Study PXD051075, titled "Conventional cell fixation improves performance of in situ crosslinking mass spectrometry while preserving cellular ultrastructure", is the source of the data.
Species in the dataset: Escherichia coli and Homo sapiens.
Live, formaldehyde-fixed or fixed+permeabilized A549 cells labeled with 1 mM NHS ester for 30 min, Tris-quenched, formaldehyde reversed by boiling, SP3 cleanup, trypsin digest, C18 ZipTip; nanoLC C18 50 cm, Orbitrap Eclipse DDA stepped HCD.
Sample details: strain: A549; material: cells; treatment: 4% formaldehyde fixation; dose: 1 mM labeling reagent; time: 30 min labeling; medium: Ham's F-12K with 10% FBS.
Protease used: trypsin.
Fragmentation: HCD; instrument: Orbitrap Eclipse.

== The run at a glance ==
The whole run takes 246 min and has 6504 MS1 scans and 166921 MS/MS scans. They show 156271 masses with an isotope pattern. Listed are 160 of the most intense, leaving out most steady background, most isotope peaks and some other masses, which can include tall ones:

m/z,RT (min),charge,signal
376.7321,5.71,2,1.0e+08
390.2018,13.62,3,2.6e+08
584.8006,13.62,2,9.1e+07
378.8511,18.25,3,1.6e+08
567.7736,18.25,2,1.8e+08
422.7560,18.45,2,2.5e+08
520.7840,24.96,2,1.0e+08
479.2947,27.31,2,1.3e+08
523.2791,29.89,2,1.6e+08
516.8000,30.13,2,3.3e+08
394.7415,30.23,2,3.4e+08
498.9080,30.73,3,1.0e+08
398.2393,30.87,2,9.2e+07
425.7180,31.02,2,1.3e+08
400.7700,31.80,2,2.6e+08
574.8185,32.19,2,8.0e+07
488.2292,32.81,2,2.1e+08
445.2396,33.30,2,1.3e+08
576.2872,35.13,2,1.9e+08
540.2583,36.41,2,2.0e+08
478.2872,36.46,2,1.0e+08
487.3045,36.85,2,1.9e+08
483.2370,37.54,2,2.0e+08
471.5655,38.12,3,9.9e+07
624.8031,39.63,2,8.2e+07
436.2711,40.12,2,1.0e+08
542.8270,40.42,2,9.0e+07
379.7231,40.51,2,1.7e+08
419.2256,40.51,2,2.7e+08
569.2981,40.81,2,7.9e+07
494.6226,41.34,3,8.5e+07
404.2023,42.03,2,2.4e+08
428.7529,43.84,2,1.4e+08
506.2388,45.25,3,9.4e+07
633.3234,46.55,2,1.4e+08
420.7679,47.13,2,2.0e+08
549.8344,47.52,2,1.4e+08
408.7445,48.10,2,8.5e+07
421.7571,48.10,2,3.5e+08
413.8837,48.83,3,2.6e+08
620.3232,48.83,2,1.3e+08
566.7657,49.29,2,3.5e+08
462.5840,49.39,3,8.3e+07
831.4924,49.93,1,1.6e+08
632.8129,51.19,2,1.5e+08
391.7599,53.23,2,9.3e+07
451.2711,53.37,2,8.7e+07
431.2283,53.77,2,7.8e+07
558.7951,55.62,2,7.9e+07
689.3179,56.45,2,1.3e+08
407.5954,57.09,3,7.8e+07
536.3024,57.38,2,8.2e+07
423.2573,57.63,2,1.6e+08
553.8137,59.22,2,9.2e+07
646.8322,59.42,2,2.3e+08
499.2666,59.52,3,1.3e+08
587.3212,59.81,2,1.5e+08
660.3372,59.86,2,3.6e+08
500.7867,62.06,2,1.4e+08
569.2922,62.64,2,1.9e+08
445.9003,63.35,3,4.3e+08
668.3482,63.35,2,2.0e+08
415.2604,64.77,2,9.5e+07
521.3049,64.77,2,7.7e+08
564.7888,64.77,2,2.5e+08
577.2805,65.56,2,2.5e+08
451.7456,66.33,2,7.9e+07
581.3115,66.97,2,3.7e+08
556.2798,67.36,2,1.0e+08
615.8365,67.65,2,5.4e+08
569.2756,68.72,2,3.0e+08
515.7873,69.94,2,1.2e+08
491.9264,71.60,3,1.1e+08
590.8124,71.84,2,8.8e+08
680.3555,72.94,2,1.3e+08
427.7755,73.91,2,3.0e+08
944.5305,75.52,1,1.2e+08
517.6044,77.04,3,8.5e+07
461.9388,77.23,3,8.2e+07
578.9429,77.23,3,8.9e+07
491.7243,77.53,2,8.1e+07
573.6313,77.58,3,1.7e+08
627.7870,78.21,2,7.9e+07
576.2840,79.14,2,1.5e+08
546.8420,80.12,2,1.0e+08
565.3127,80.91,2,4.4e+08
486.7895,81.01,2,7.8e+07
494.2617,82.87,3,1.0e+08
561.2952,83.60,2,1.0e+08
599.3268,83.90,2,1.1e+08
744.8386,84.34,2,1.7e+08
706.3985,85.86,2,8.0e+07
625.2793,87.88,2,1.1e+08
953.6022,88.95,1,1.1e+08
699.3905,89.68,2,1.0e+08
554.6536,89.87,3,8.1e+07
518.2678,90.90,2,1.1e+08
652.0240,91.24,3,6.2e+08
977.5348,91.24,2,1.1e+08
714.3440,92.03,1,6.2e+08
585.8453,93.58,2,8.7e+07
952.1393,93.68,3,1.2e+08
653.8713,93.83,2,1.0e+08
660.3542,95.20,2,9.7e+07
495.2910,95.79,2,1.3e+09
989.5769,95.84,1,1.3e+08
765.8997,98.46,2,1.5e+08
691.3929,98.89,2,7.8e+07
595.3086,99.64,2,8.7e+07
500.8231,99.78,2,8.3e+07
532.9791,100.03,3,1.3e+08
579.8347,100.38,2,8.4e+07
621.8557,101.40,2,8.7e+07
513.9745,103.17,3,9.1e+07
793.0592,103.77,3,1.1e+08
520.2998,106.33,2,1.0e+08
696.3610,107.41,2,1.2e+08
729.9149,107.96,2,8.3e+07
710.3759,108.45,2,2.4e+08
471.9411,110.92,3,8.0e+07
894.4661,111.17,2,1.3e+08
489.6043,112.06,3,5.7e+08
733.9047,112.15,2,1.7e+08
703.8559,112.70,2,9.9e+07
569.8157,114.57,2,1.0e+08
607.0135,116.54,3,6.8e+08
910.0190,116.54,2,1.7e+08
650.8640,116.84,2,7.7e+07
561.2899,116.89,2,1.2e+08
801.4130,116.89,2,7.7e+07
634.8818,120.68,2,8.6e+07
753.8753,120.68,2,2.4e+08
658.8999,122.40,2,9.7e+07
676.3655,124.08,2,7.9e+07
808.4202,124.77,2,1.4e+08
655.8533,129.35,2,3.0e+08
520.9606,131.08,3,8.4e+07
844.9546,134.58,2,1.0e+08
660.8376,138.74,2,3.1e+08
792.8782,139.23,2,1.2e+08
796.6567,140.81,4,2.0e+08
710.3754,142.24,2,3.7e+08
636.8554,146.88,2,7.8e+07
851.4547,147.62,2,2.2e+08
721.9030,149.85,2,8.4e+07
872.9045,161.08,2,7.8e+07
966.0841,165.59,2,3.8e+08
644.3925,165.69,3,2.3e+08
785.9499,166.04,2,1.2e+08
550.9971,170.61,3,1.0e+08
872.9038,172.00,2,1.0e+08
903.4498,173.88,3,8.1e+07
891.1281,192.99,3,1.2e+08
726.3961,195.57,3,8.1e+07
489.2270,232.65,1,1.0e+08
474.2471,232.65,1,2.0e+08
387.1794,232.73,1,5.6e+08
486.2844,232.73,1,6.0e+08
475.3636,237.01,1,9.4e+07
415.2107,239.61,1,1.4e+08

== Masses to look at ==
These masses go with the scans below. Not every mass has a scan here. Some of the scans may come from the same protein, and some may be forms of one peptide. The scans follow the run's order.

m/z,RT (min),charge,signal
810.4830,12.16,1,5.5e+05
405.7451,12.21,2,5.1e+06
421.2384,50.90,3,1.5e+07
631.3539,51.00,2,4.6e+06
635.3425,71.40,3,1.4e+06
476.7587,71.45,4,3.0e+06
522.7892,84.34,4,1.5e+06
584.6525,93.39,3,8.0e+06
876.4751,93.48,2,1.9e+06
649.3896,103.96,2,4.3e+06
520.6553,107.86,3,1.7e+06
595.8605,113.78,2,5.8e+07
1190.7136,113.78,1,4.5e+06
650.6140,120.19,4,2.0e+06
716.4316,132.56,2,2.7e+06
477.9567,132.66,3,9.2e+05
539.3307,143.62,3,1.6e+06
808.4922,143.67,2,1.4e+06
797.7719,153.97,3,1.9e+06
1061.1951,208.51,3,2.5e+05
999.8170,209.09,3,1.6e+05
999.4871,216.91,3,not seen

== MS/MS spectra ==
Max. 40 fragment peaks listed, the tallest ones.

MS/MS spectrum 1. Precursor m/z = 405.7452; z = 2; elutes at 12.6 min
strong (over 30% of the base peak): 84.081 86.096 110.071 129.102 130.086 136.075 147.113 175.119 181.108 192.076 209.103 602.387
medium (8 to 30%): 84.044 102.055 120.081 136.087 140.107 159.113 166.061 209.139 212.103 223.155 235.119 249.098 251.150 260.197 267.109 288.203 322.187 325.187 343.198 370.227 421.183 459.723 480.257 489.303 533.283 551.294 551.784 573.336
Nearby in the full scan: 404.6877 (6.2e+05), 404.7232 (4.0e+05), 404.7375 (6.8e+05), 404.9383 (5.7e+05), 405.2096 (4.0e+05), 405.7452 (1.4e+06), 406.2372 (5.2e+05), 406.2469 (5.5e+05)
Fragment matches: [(147.113, "y1 +K"), (260.197, "y2 +L"), (489.303, "y5 +GTA"), (602.387, "y6 +L"), (370.227, "y7++ +H"), (209.103, "b2 +AH"), (322.187, "b3 +L"), (480.257, "b5 +GT"), (551.294, "b6 +A"), (129.102, "y1-H2O"), (130.086, "y1-NH3"), (533.283, "b6-H2O"), (181.108, "a2"), (223.155, "internal HL-CO"), (251.150, "internal HL"), (343.198, "internal LGTA"), (84.081, "imm K-NH3"), (86.096, "imm L/I"), (110.071, "imm H")]
First choice: AHLGTALK
Assignment confidence: 99%
Alternatives: none found
From: Small ribosomal subunit protein uS12 (RPS23, P62266)

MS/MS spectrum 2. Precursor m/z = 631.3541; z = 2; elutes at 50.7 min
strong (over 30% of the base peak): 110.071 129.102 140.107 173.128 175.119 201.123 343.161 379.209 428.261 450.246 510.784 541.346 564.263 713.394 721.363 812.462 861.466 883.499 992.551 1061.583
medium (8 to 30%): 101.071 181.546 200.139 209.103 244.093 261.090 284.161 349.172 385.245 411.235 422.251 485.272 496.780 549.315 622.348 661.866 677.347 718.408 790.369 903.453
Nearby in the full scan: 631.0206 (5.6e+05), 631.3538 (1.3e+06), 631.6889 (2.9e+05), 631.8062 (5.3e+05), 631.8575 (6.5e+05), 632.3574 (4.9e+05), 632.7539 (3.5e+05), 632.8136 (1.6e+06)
Fragment matches: [(175.119, "y1 +R"), (428.261, "y4 +PGV"), (541.346, "y5 +I"), (713.394, "y7 +GD"), (812.462, "y8 +V"), (883.499, "y9 +A"), (510.784, "y10++ +H"), (379.209, "b3 +K[Propionyl]GH"), (450.246, "b4 +A"), (549.315, "b5 +V"), (721.363, "b7 +GD"), (411.235, "y4-NH3"), (422.251, "a4"), (622.348, "prec-H2O++"), (209.103, "internal HA"), (343.161, "internal AVGD"), (110.071, "imm H")]
First choice: K[Propionyl]GHAVGDIPGVR
Assignment confidence: 65%
Alternatives: [Propionyl]-KGHAVGDIPGVR, 10%
From: Small ribosomal subunit protein uS12 (RPS23, P62266), if the peptide is right

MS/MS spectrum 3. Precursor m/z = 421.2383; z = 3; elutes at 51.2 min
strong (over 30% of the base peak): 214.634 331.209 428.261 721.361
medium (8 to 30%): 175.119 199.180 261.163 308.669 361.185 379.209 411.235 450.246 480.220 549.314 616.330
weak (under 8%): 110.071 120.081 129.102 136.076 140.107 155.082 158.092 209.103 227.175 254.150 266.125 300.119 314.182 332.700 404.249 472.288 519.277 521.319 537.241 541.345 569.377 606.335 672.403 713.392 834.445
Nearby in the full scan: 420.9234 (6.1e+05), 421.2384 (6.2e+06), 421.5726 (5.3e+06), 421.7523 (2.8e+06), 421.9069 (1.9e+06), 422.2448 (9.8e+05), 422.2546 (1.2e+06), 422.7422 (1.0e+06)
Fragment matches: [(175.119, "y1 +R"), (331.209, "y3 +GV"), (428.261, "y4 +P"), (214.634, "y4++"), (541.345, "y5 +I"), (713.392, "y7 +GD"), (379.209, "b3 +K[Propionyl]GH"), (450.246, "b4 +A"), (549.314, "b5 +V"), (606.335, "b6 +G"), (721.361, "b7 +D"), (361.185, "b7++"), (834.445, "b8 +I"), (158.092, "y1-NH3"), (314.182, "y3-NH3"), (411.235, "y4-NH3"), (521.319, "a5"), (155.082, "internal PG"), (209.103, "internal HA"), (254.150, "internal PGV"), (266.125, "internal GHA"), (110.071, "imm H")]
First choice: K[Propionyl]GHAVGDIPGVR
Assignment confidence: 65%
Alternatives: [Propionyl]-KGHAVGDIPGVR, 20%
From: Small ribosomal subunit protein uS12 (RPS23, P62266)

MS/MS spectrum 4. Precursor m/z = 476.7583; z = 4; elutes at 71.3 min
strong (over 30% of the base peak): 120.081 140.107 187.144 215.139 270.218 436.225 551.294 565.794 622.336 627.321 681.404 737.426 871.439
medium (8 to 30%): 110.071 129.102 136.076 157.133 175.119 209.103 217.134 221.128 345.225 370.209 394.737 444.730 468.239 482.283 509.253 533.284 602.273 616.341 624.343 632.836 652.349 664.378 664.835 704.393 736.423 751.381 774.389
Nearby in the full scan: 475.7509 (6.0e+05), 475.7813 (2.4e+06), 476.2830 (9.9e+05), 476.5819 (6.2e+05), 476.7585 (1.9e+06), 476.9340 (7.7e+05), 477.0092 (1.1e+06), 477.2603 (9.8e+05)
Fragment matches: [(627.321, "y7"), (774.389, "y8 +F"), (871.439, "y9 +P"), (436.225, "y9++"), (209.103, "b2 +AH"), (551.294, "b6"), (664.378, "b7 +L"), (129.102, "y1-H2O"), (533.284, "b6-H2O"), (370.209, "internal K[Propionyl]AN"), (110.071, "imm H"), (120.081, "imm F")]
First choice: AHLGTALK[Propionyl]ANPFGGASHAK
Assignment confidence: 40%
Alternatives: none found
From: Small ribosomal subunit protein uS12 (RPS23, P62266), if the peptide is right

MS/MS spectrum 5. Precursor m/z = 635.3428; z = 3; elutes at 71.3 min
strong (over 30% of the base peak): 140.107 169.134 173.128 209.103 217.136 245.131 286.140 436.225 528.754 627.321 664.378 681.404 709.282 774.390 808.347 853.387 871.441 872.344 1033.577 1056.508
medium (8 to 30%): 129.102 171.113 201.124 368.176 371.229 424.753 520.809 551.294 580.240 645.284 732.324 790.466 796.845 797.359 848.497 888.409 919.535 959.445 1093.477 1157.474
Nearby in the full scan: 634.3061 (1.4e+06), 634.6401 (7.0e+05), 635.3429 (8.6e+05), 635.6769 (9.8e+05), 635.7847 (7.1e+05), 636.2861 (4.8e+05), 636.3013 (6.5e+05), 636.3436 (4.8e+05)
Fragment matches: [(627.321, "y7"), (774.390, "y8 +F"), (871.441, "y9 +P"), (436.225, "y9++"), (209.103, "b2 +AH"), (551.294, "b6"), (664.378, "b7 +L"), (848.497, "b8 +K[Propionyl]"), (424.753, "b8++"), (919.535, "b9 +A"), (1033.577, "b10 +N"), (129.102, "y1-H2O"), (201.124, "y2-NH3")]
First choice: AHLGTALK[Propionyl]ANPFGGASHAK
Assignment confidence: 40%
Alternatives: none found
From: Small ribosomal subunit protein uS12 (RPS23, P62266), if the peptide is right

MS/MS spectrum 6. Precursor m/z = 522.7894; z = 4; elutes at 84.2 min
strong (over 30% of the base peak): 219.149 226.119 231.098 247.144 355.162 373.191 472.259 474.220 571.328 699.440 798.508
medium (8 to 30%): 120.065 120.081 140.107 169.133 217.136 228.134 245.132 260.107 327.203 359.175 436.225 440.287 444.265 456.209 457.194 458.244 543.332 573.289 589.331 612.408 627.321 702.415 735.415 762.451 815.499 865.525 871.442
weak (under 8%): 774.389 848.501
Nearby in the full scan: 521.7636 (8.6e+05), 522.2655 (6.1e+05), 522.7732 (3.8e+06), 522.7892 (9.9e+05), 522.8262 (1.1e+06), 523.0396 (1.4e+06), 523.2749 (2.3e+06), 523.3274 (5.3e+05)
Fragment matches: [(627.321, "y7"), (774.389, "y8 +F"), (871.442, "y9 +P"), (436.225, "y9++"), (735.415, "b7"), (848.501, "b8 +L"), (543.332, "b10-H2O++"), (120.081, "imm F")]
First choice: K[Propionyl]AHLGTALK[Propionyl]ANPFGGASHAK
Assignment confidence: 30%
Alternatives: [Propionyl]-KAHLGTALK[Propionyl]ANPFGGASHAK, 5%
From: Small ribosomal subunit protein uS12 (RPS23, P62266), if the peptide is right

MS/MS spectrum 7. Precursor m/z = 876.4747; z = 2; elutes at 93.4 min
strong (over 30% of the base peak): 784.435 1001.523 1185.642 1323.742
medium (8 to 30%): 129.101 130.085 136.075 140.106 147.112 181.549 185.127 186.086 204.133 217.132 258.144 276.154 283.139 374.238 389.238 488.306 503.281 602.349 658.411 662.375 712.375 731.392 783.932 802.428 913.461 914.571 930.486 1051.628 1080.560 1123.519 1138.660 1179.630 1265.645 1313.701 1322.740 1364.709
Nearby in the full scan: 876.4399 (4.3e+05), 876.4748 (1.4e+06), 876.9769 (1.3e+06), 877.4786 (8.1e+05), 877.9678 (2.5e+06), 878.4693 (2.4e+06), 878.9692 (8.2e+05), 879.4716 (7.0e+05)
Fragment matches: [(147.112, "y1 +K"), (276.154, "y2 +E"), (389.238, "y3 +L"), (488.306, "y4 +V"), (658.411, "y6 +GI"), (1322.740, "y13"), (783.932, "y15++ +PF"), (186.086, "b2 +AN"), (283.139, "b3 +P"), (129.101, "y1-H2O"), (130.085, "y1-NH3"), (258.144, "y2-H2O")]
First choice: ANPFGGASHAK[Propionyl]GIVLEK
Assignment confidence: 80%
Alternatives: none found
From: Small ribosomal subunit protein uS12 (RPS23, P62266), if the peptide is right

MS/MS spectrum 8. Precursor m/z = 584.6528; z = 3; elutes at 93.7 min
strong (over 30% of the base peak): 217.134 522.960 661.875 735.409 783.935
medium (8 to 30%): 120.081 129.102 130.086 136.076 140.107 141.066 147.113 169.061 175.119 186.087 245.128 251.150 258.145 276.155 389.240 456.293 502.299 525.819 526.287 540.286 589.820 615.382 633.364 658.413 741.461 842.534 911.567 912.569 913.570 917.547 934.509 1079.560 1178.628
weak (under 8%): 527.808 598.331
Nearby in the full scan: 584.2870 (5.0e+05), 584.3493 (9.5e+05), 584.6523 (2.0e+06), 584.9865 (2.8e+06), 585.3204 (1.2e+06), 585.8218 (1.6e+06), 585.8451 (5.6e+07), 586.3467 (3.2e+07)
Fragment matches: [(147.113, "y1 +K"), (276.155, "y2 +E"), (389.240, "y3 +L"), (658.413, "y6 +GIV"), (842.534, "y7 +K[Propionyl]"), (913.570, "y8 +A"), (525.819, "y9++ +H"), (633.364, "y12++ +GAS"), (661.875, "y13++ +G"), (735.409, "y14++ +F"), (783.935, "y15++ +P"), (522.960, "y15+++"), (186.087, "b2 +AN"), (129.102, "y1-H2O"), (130.086, "y1-NH3"), (258.145, "y2-H2O"), (169.061, "b2-NH3"), (217.134, "internal PF-CO"), (245.128, "internal PF"), (120.081, "imm F")]
First choice: ANPFGGASHAK[Propionyl]GIVLEK
Assignment confidence: 90%
Alternatives: none found
From: Small ribosomal subunit protein uS12 (RPS23, P62266)

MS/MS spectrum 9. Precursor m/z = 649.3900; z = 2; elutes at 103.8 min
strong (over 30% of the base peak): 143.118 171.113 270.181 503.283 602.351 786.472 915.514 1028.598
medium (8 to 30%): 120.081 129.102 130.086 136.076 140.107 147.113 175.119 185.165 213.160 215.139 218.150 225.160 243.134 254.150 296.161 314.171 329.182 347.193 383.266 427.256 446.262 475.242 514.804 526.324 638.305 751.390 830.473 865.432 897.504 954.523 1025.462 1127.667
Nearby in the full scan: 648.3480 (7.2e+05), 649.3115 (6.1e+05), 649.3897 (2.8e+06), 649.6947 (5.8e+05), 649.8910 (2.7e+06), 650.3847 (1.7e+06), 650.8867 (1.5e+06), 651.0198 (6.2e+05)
Fragment matches: [(147.113, "y1 +K"), (218.150, "y2 +A"), (347.193, "y3 +E"), (446.262, "y4 +V"), (503.283, "y5 +G"), (602.351, "y6 +V"), (786.472, "y7 +K[Propionyl]"), (915.514, "y8 +E"), (1028.598, "y9 +L"), (514.804, "y9++"), (1127.667, "y10 +V"), (171.113, "b2 +GI"), (270.181, "b3 +V"), (383.266, "b4 +L"), (129.102, "y1-H2O"), (130.086, "y1-NH3"), (329.182, "y3-H2O"), (897.504, "y8-H2O"), (143.118, "a2"), (185.165, "internal IV-CO"), (213.160, "internal IV"), (215.139, "internal LE-CO"), (243.134, "internal LE"), (296.161, "internal EK[Propionyl]-H2O"), (314.171, "internal EK[Propionyl]"), (427.256, "internal LEK[Propionyl]"), (526.324, "internal VLEK[Propionyl]")]
First choice: GIVLEK[Propionyl]VGVEAK
Assignment confidence: 90%
Alternatives: none found
From: Small ribosomal subunit protein uS12 (RPS23, P62266)

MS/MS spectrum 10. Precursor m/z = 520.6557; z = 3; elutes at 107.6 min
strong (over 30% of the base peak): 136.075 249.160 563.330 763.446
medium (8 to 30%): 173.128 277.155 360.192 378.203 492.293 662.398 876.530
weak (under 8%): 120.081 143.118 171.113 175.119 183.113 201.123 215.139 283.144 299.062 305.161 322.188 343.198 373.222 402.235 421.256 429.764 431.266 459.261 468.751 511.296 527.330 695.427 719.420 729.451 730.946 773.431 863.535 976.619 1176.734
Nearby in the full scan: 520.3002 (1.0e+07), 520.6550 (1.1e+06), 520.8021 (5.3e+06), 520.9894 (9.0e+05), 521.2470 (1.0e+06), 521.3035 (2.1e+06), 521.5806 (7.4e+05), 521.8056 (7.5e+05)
Fragment matches: [(863.535, "y7"), (976.619, "y8 +L"), (1176.734, "y10 +SL"), (695.427, "y12++ +NV"), (730.946, "y13++ +A"), (171.113, "b2 +VA"), (143.118, "a2"), (136.075, "imm Y")]
First choice: VANVSLLALYKGKK[Propionyl]
Assignment confidence: 30%
Alternatives: VANVSLLALYKGK[Propionyl]K, 10%
From: Small ribosomal subunit protein uS12 (RPS23, P62266), if the peptide is right

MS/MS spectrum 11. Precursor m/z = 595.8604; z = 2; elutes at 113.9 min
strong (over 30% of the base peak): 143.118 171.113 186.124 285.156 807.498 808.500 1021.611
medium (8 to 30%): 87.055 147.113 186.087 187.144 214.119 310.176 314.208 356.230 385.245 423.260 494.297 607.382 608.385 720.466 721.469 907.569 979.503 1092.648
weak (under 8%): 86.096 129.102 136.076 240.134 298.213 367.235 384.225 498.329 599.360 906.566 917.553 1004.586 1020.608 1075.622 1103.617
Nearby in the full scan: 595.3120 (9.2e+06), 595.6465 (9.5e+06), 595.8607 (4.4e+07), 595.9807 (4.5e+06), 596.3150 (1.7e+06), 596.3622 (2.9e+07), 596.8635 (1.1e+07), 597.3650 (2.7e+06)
Fragment matches: [(147.113, "y1 +K"), (310.176, "y2 +Y"), (423.260, "y3 +L"), (494.297, "y4 +A"), (607.382, "y5 +L"), (720.466, "y6 +L"), (807.498, "y7 +S"), (906.566, "y8 +V"), (1020.608, "y9 +N"), (171.113, "b2 +VA"), (285.156, "b3 +N"), (384.225, "b4 +V"), (129.102, "y1-H2O"), (143.118, "a2"), (356.230, "a4"), (186.087, "internal AN"), (186.124, "internal NV-CO"), (214.119, "internal NV"), (298.213, "internal LLA"), (314.208, "internal SLL"), (385.245, "internal SLLA"), (86.096, "imm L/I"), (87.055, "imm N"), (136.076, "imm Y")]
First choice: VANVSLLALYK
Assignment confidence: 99%
Alternatives: none found
From: Small ribosomal subunit protein uS12 (RPS23, P62266)

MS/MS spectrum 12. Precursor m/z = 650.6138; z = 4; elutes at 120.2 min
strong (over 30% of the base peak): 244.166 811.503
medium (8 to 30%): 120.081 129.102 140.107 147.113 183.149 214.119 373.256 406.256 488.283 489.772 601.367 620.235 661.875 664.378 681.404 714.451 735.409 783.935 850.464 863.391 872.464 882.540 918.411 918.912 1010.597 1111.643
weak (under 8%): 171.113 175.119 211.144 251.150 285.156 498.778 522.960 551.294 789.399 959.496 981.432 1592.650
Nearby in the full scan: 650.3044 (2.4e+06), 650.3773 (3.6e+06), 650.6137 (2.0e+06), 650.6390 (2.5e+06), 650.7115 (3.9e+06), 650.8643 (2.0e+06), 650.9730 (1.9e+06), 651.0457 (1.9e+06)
Fragment matches: [(147.113, "y1 +K"), (661.875, "y13++"), (735.409, "y14++ +F"), (783.935, "y15++ +P"), (522.960, "y15+++"), (551.294, "b6"), (664.378, "b7 +L"), (129.102, "y1-H2O"), (120.081, "imm F")]
First choice: AHLGTALK[Propionyl]ANPFGGASHAK[Propionyl]GIVLEK
Assignment confidence: 30%
Alternatives: AHLGTALK[Propionyl]ANPFGGASHAKGIVLEK[Propionyl], 5%
From: Small ribosomal subunit protein uS12 (RPS23, P62266), if the peptide is right

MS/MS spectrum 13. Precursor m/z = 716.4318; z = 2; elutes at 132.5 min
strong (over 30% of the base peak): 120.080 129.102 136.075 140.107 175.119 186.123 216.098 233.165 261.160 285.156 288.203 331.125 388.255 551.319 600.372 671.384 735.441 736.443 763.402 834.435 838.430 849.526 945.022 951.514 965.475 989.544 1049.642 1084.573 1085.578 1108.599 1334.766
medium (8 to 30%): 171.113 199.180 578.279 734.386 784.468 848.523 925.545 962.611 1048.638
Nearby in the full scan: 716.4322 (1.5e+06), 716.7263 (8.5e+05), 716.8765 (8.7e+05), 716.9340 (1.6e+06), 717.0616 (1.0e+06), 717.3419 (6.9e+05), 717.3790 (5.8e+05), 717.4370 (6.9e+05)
Relative to scan 11, the neutral mass is about 241.14 Da heavier. The peaks in common include scan 11's b2 and b3. Moved by the same mass: scan 11's y1 to 388.255 (y3 here), y2 to 551.319 (y4 here), y4 to 735.441 (y6 here), y5 to 848.523 (y7 here), y7 to 1048.638 (y9 here).
Fragment matches: [(388.255, "y3 +K[Propionyl]GK"), (551.319, "y4 +Y"), (735.441, "y6 +AL"), (848.523, "y7 +L"), (1048.638, "y9 +SL"), (171.113, "b2 +VA"), (285.156, "b3 +N"), (129.102, "y1-H2O"), (186.123, "y2-H2O"), (136.075, "imm Y")]
First choice: VANVSLLALYK[Propionyl]GK
Assignment confidence: 90%
Alternatives: none found
From: Small ribosomal subunit protein uS12 (RPS23, P62266)

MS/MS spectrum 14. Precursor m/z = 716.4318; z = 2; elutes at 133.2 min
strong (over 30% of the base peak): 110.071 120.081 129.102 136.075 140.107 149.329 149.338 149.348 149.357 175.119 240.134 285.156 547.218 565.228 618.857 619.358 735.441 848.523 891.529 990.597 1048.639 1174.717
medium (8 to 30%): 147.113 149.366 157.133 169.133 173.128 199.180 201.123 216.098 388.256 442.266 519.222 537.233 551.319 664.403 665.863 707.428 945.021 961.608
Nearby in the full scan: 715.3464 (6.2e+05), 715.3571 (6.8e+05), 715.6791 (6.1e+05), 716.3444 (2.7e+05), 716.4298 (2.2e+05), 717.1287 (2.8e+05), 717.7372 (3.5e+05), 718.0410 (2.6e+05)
The same precursor as scan 13. Shared peaks include that scan's b3, y3, y4, y6, y7 and y9.
Fragment matches: [(147.113, "y1 +K"), (388.256, "y3 +K[Propionyl]G"), (551.319, "y4 +Y"), (664.403, "y5 +L"), (735.441, "y6 +A"), (848.523, "y7 +L"), (961.608, "y8 +L"), (1048.639, "y9 +S"), (285.156, "b3 +VAN"), (129.102, "y1-H2O"), (707.428, "prec-H2O++"), (136.075, "imm Y")]
First choice: VANVSLLALYK[Propionyl]GK
Assignment confidence: 90%
Alternatives: none found
From: Small ribosomal subunit protein uS12 (RPS23, P62266)

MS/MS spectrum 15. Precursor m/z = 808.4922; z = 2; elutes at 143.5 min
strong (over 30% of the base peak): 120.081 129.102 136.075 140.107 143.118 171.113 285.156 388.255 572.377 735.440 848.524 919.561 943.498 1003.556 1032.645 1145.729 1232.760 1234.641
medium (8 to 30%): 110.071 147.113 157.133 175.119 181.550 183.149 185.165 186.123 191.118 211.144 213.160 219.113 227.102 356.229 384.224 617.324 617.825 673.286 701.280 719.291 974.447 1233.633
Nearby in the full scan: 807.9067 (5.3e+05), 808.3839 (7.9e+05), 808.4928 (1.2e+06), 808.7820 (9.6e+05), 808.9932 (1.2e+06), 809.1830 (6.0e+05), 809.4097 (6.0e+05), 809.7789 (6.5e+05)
Relative to scan 13, the neutral mass is about 184.12 Da heavier. Recurring here: scan 13's b2 and b3. Moved by the same mass: scan 13's y3 to 572.377 (y4 here), y4 to 735.440 (y5 here), y6 to 919.561 (y7 here), y7 to 1032.645 (y8 here), y9 to 1232.760 (y10 here).
Fragment matches: [(147.113, "y1 +K"), (388.255, "y3 +GK[Propionyl]"), (572.377, "y4 +K[Propionyl]"), (735.440, "y5 +Y"), (848.524, "y6 +L"), (919.561, "y7 +A"), (1032.645, "y8 +L"), (1145.729, "y9 +L"), (1232.760, "y10 +S"), (171.113, "b2 +VA"), (285.156, "b3 +N"), (384.224, "b4 +V"), (129.102, "y1-H2O"), (143.118, "a2"), (356.229, "a4"), (136.075, "imm Y")]
First choice: VANVSLLALYK[Propionyl]GK[Propionyl]K
Assignment confidence: 90%
Alternatives: none found
From: Small ribosomal subunit protein uS12 (RPS23, P62266)

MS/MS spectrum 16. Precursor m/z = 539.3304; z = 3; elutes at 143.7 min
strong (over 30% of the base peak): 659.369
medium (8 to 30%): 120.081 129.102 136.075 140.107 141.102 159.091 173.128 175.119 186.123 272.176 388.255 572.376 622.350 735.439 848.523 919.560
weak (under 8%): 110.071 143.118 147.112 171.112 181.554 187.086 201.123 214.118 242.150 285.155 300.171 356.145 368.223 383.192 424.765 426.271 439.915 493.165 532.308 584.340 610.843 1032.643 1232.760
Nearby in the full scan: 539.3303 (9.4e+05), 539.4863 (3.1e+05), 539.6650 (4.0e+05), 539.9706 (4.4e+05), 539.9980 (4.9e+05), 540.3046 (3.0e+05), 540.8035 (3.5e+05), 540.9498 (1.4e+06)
Same neutral mass as scan 15, in a different charge state and at about the same time. Recurring here: that scan's y1, y3, y4, y5, y6, y7, y8 and y10.
Fragment matches: [(147.112, "y1 +K"), (388.255, "y3 +GK[Propionyl]"), (572.376, "y4 +K[Propionyl]"), (735.439, "y5 +Y"), (368.223, "y5++"), (848.523, "y6 +L"), (424.765, "y6++"), (919.560, "y7 +A"), (1032.643, "y8 +L"), (1232.760, "y10 +SL"), (171.112, "b2 +VA"), (285.155, "b3 +N"), (584.340, "b6 +VSL"), (129.102, "y1-H2O"), (143.118, "a2"), (426.271, "internal K[Propionyl]GK[Propionyl]"), (136.075, "imm Y")]
First choice: VANVSLLALYK[Propionyl]GK[Propionyl]K
Assignment confidence: 90%
Alternatives: none found
From: Small ribosomal subunit protein uS12 (RPS23, P62266)

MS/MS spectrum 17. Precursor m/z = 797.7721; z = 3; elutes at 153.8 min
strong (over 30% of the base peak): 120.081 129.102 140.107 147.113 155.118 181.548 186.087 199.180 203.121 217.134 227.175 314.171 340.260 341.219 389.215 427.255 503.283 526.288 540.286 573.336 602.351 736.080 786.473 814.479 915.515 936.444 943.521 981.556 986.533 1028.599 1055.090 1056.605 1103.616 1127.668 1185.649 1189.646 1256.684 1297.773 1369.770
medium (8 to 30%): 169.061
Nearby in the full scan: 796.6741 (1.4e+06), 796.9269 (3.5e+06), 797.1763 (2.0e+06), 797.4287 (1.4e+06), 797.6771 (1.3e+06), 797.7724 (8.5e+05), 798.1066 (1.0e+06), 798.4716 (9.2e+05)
Relative to scan 8, the neutral mass is about 639.36 Da heavier. Recurring here: that scan's b2 and y1. Shifted by that mass, divided by the ion's charge: scan 8's y2 to 915.515 (y8 here), y3 to 1028.599 (y9 here), y6 to 1297.773 (y12 here), y13++ to 981.556 (y19++ here), y14++ to 1055.090 (y20++ here).
Fragment matches: [(147.113, "y1 +K"), (503.283, "y5"), (602.351, "y6 +V"), (786.473, "y7 +K[Propionyl]"), (915.515, "y8 +E"), (1028.599, "y9 +L"), (1127.668, "y10 +V"), (1297.773, "y12 +GI"), (981.556, "y19++"), (1055.090, "y20++ +F"), (1103.616, "y21++ +P"), (736.080, "y21+++"), (186.087, "b2 +AN"), (129.102, "y1-H2O"), (169.061, "b2-NH3"), (341.219, "internal K[Propionyl]VG"), (427.255, "internal LEK[Propionyl]"), (120.081, "imm F")]
First choice: ANPFGGASHAK[Propionyl]GIVLEK[Propionyl]VGVEAK
Assignment confidence: 80%
Alternatives: none found
From: Small ribosomal subunit protein uS12 (RPS23, P62266), if the peptide is right

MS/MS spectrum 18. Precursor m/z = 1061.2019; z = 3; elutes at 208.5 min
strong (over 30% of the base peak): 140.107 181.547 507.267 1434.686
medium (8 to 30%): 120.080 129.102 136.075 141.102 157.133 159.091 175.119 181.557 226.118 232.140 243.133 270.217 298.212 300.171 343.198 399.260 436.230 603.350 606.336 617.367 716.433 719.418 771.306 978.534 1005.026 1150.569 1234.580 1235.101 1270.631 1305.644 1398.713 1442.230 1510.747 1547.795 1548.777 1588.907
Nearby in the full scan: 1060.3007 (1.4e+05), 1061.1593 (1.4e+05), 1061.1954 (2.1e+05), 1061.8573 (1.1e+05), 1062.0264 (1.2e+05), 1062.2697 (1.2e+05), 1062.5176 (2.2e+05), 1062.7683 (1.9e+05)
Fragment matches: [(175.119, "y1 +R"), (232.140, "y2 +G"), (436.230, "y4 +GF"), (507.267, "y5 +A"), (606.336, "y6 +V"), (719.418, "y7 +L"), (1305.644, "y12"), (1434.686, "y13 +E"), (298.212, "b2 +K[Propionyl]I"), (399.260, "b3 +T"), (617.367, "b5 +AF"), (716.433, "b6 +V"), (157.133, "a1"), (270.217, "a2"), (120.080, "imm F")]
First choice: K[Propionyl]ITAFVPNDGC[Carbamidomethyl]LNFIEENDEVLVAGFGR as its M+1 isotope
Assignment confidence: 35%
Alternatives: none found
From: Small ribosomal subunit protein uS12 (RPS23, P62266), if the peptide is right

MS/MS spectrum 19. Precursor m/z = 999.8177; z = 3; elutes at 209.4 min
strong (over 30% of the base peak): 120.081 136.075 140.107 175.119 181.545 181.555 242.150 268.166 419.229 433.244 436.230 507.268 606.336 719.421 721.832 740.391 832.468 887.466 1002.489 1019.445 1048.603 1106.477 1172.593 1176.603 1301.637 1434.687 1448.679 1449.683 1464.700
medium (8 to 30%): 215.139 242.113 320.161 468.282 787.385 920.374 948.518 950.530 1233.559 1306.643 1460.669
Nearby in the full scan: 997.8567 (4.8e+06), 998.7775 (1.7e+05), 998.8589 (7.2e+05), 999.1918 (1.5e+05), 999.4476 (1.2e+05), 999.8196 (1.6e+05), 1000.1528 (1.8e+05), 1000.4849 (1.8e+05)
Fragment matches: [(175.119, "y1 +R"), (436.230, "y4 +GFG"), (507.268, "y5 +A"), (606.336, "y6 +V"), (719.421, "y7 +L"), (1176.603, "y11"), (1434.687, "y13 +EE"), (215.139, "b2 +IT"), (433.244, "b4 +AF"), (1449.683, "b13"), (268.166, "b3-H2O"), (320.161, "internal TAF"), (419.229, "internal TAFV"), (120.081, "imm F")]
First choice: ITAFVPNDGC[Carbamidomethyl]LNFIEENDEVLVAGFGR as its M+1 isotope
Assignment confidence: 50%
Alternatives: ITAFVPNDGC[Carbamidomethyl]LN[Deamidated]FIEENDEVLVAGFGR, 15%; ITAFVPN[Deamidated]DGC[Carbamidomethyl]LNFIEENDEVLVAGFGR, 15%
From: Small ribosomal subunit protein uS12 (RPS23, P62266)

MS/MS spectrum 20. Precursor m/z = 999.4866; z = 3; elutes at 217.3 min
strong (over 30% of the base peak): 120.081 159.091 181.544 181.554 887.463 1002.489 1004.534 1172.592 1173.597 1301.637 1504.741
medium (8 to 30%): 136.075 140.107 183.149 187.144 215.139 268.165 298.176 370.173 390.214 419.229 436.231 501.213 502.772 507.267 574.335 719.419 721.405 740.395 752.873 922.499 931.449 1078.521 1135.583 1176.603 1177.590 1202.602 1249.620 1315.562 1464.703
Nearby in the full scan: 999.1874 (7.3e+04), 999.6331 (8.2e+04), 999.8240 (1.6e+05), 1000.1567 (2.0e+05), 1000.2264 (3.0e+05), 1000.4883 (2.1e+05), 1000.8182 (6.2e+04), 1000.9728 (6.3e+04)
Fragment matches: [(436.231, "y4"), (507.267, "y5 +A"), (719.419, "y7 +LV"), (1176.603, "y11"), (215.139, "b2 +IT"), (268.165, "b3-H2O"), (187.144, "a2"), (120.081, "imm F")]
First choice: ITAFVPNDGC[Carbamidomethyl]LNFIEENDEVLVAGFGR
Assignment confidence: 60%
Alternatives: none found
From: Small ribosomal subunit protein uS12 (RPS23, P62266), if the peptide is right
Another precursor seems to contribute: TLSSSTQASIEIDSLYEGIDFYTSITR (3+), giving y6 740.395, y7 887.463, y8 1002.489, y10 1172.592, y11 1301.637, y12 1464.703

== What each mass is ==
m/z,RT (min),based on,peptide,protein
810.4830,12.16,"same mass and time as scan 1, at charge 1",AHLGTALK,RPS23
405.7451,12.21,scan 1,AHLGTALK,RPS23
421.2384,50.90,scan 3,K[Propionyl]GHAVGDIPGVR (site uncertain),RPS23
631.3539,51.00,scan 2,K[Propionyl]GHAVGDIPGVR (uncertain),"RPS23, if the peptide is right"
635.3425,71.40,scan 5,AHLGTALK[Propionyl]ANPFGGASHAK (only a guess),"RPS23, if the peptide is right"
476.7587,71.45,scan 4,AHLGTALK[Propionyl]ANPFGGASHAK (only a guess),"RPS23, if the peptide is right"
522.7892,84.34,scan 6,K[Propionyl]AHLGTALK[Propionyl]ANPFGGASHAK (only a guess),"RPS23, if the peptide is right"
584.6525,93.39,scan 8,ANPFGGASHAK[Propionyl]GIVLEK,RPS23
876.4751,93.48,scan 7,ANPFGGASHAK[Propionyl]GIVLEK (uncertain),"RPS23, if the peptide is right"
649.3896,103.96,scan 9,GIVLEK[Propionyl]VGVEAK,RPS23
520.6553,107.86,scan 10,VANVSLLALYKGKK[Propionyl] (only a guess),"RPS23, if the peptide is right"
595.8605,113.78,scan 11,VANVSLLALYK,RPS23
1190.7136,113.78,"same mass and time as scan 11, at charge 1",VANVSLLALYK,RPS23
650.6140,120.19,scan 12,AHLGTALK[Propionyl]ANPFGGASHAK[Propionyl]GIVLEK (only a guess),"RPS23, if the peptide is right"
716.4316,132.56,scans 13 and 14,VANVSLLALYK[Propionyl]GK,RPS23
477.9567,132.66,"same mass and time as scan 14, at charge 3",VANVSLLALYK[Propionyl]GK,RPS23
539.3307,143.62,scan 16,VANVSLLALYK[Propionyl]GK[Propionyl]K,RPS23
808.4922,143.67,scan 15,VANVSLLALYK[Propionyl]GK[Propionyl]K,RPS23
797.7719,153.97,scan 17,ANPFGGASHAK[Propionyl]GIVLEK[Propionyl]VGVEAK (uncertain),"RPS23, if the peptide is right"
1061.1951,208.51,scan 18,K[Propionyl]ITAFVPNDGC[Carbamidomethyl]LNFIEENDEVLVAGFGR as its M+1 isotope (only a guess),"RPS23, if the peptide is right"
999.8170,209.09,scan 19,ITAFVPNDGC[Carbamidomethyl]LNFIEENDEVLVAGFGR as its M+1 isotope (modification uncertain),RPS23
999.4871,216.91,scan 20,ITAFVPNDGC[Carbamidomethyl]LNFIEENDEVLVAGFGR (uncertain),"RPS23, if the peptide is right"

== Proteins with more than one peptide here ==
- Scans 1, 3, 8, 9, 11, 13, 14, 15, 16 and 19: 8 peptides of Small ribosomal subunit protein uS12 (RPS23, P62266). These scans cover residues 30-60, 81-119 and 125-138 of its 143 residues. Scans 2, 4, 5, 6, 7, 10, 12, 17, 18 and 20 may belong here too.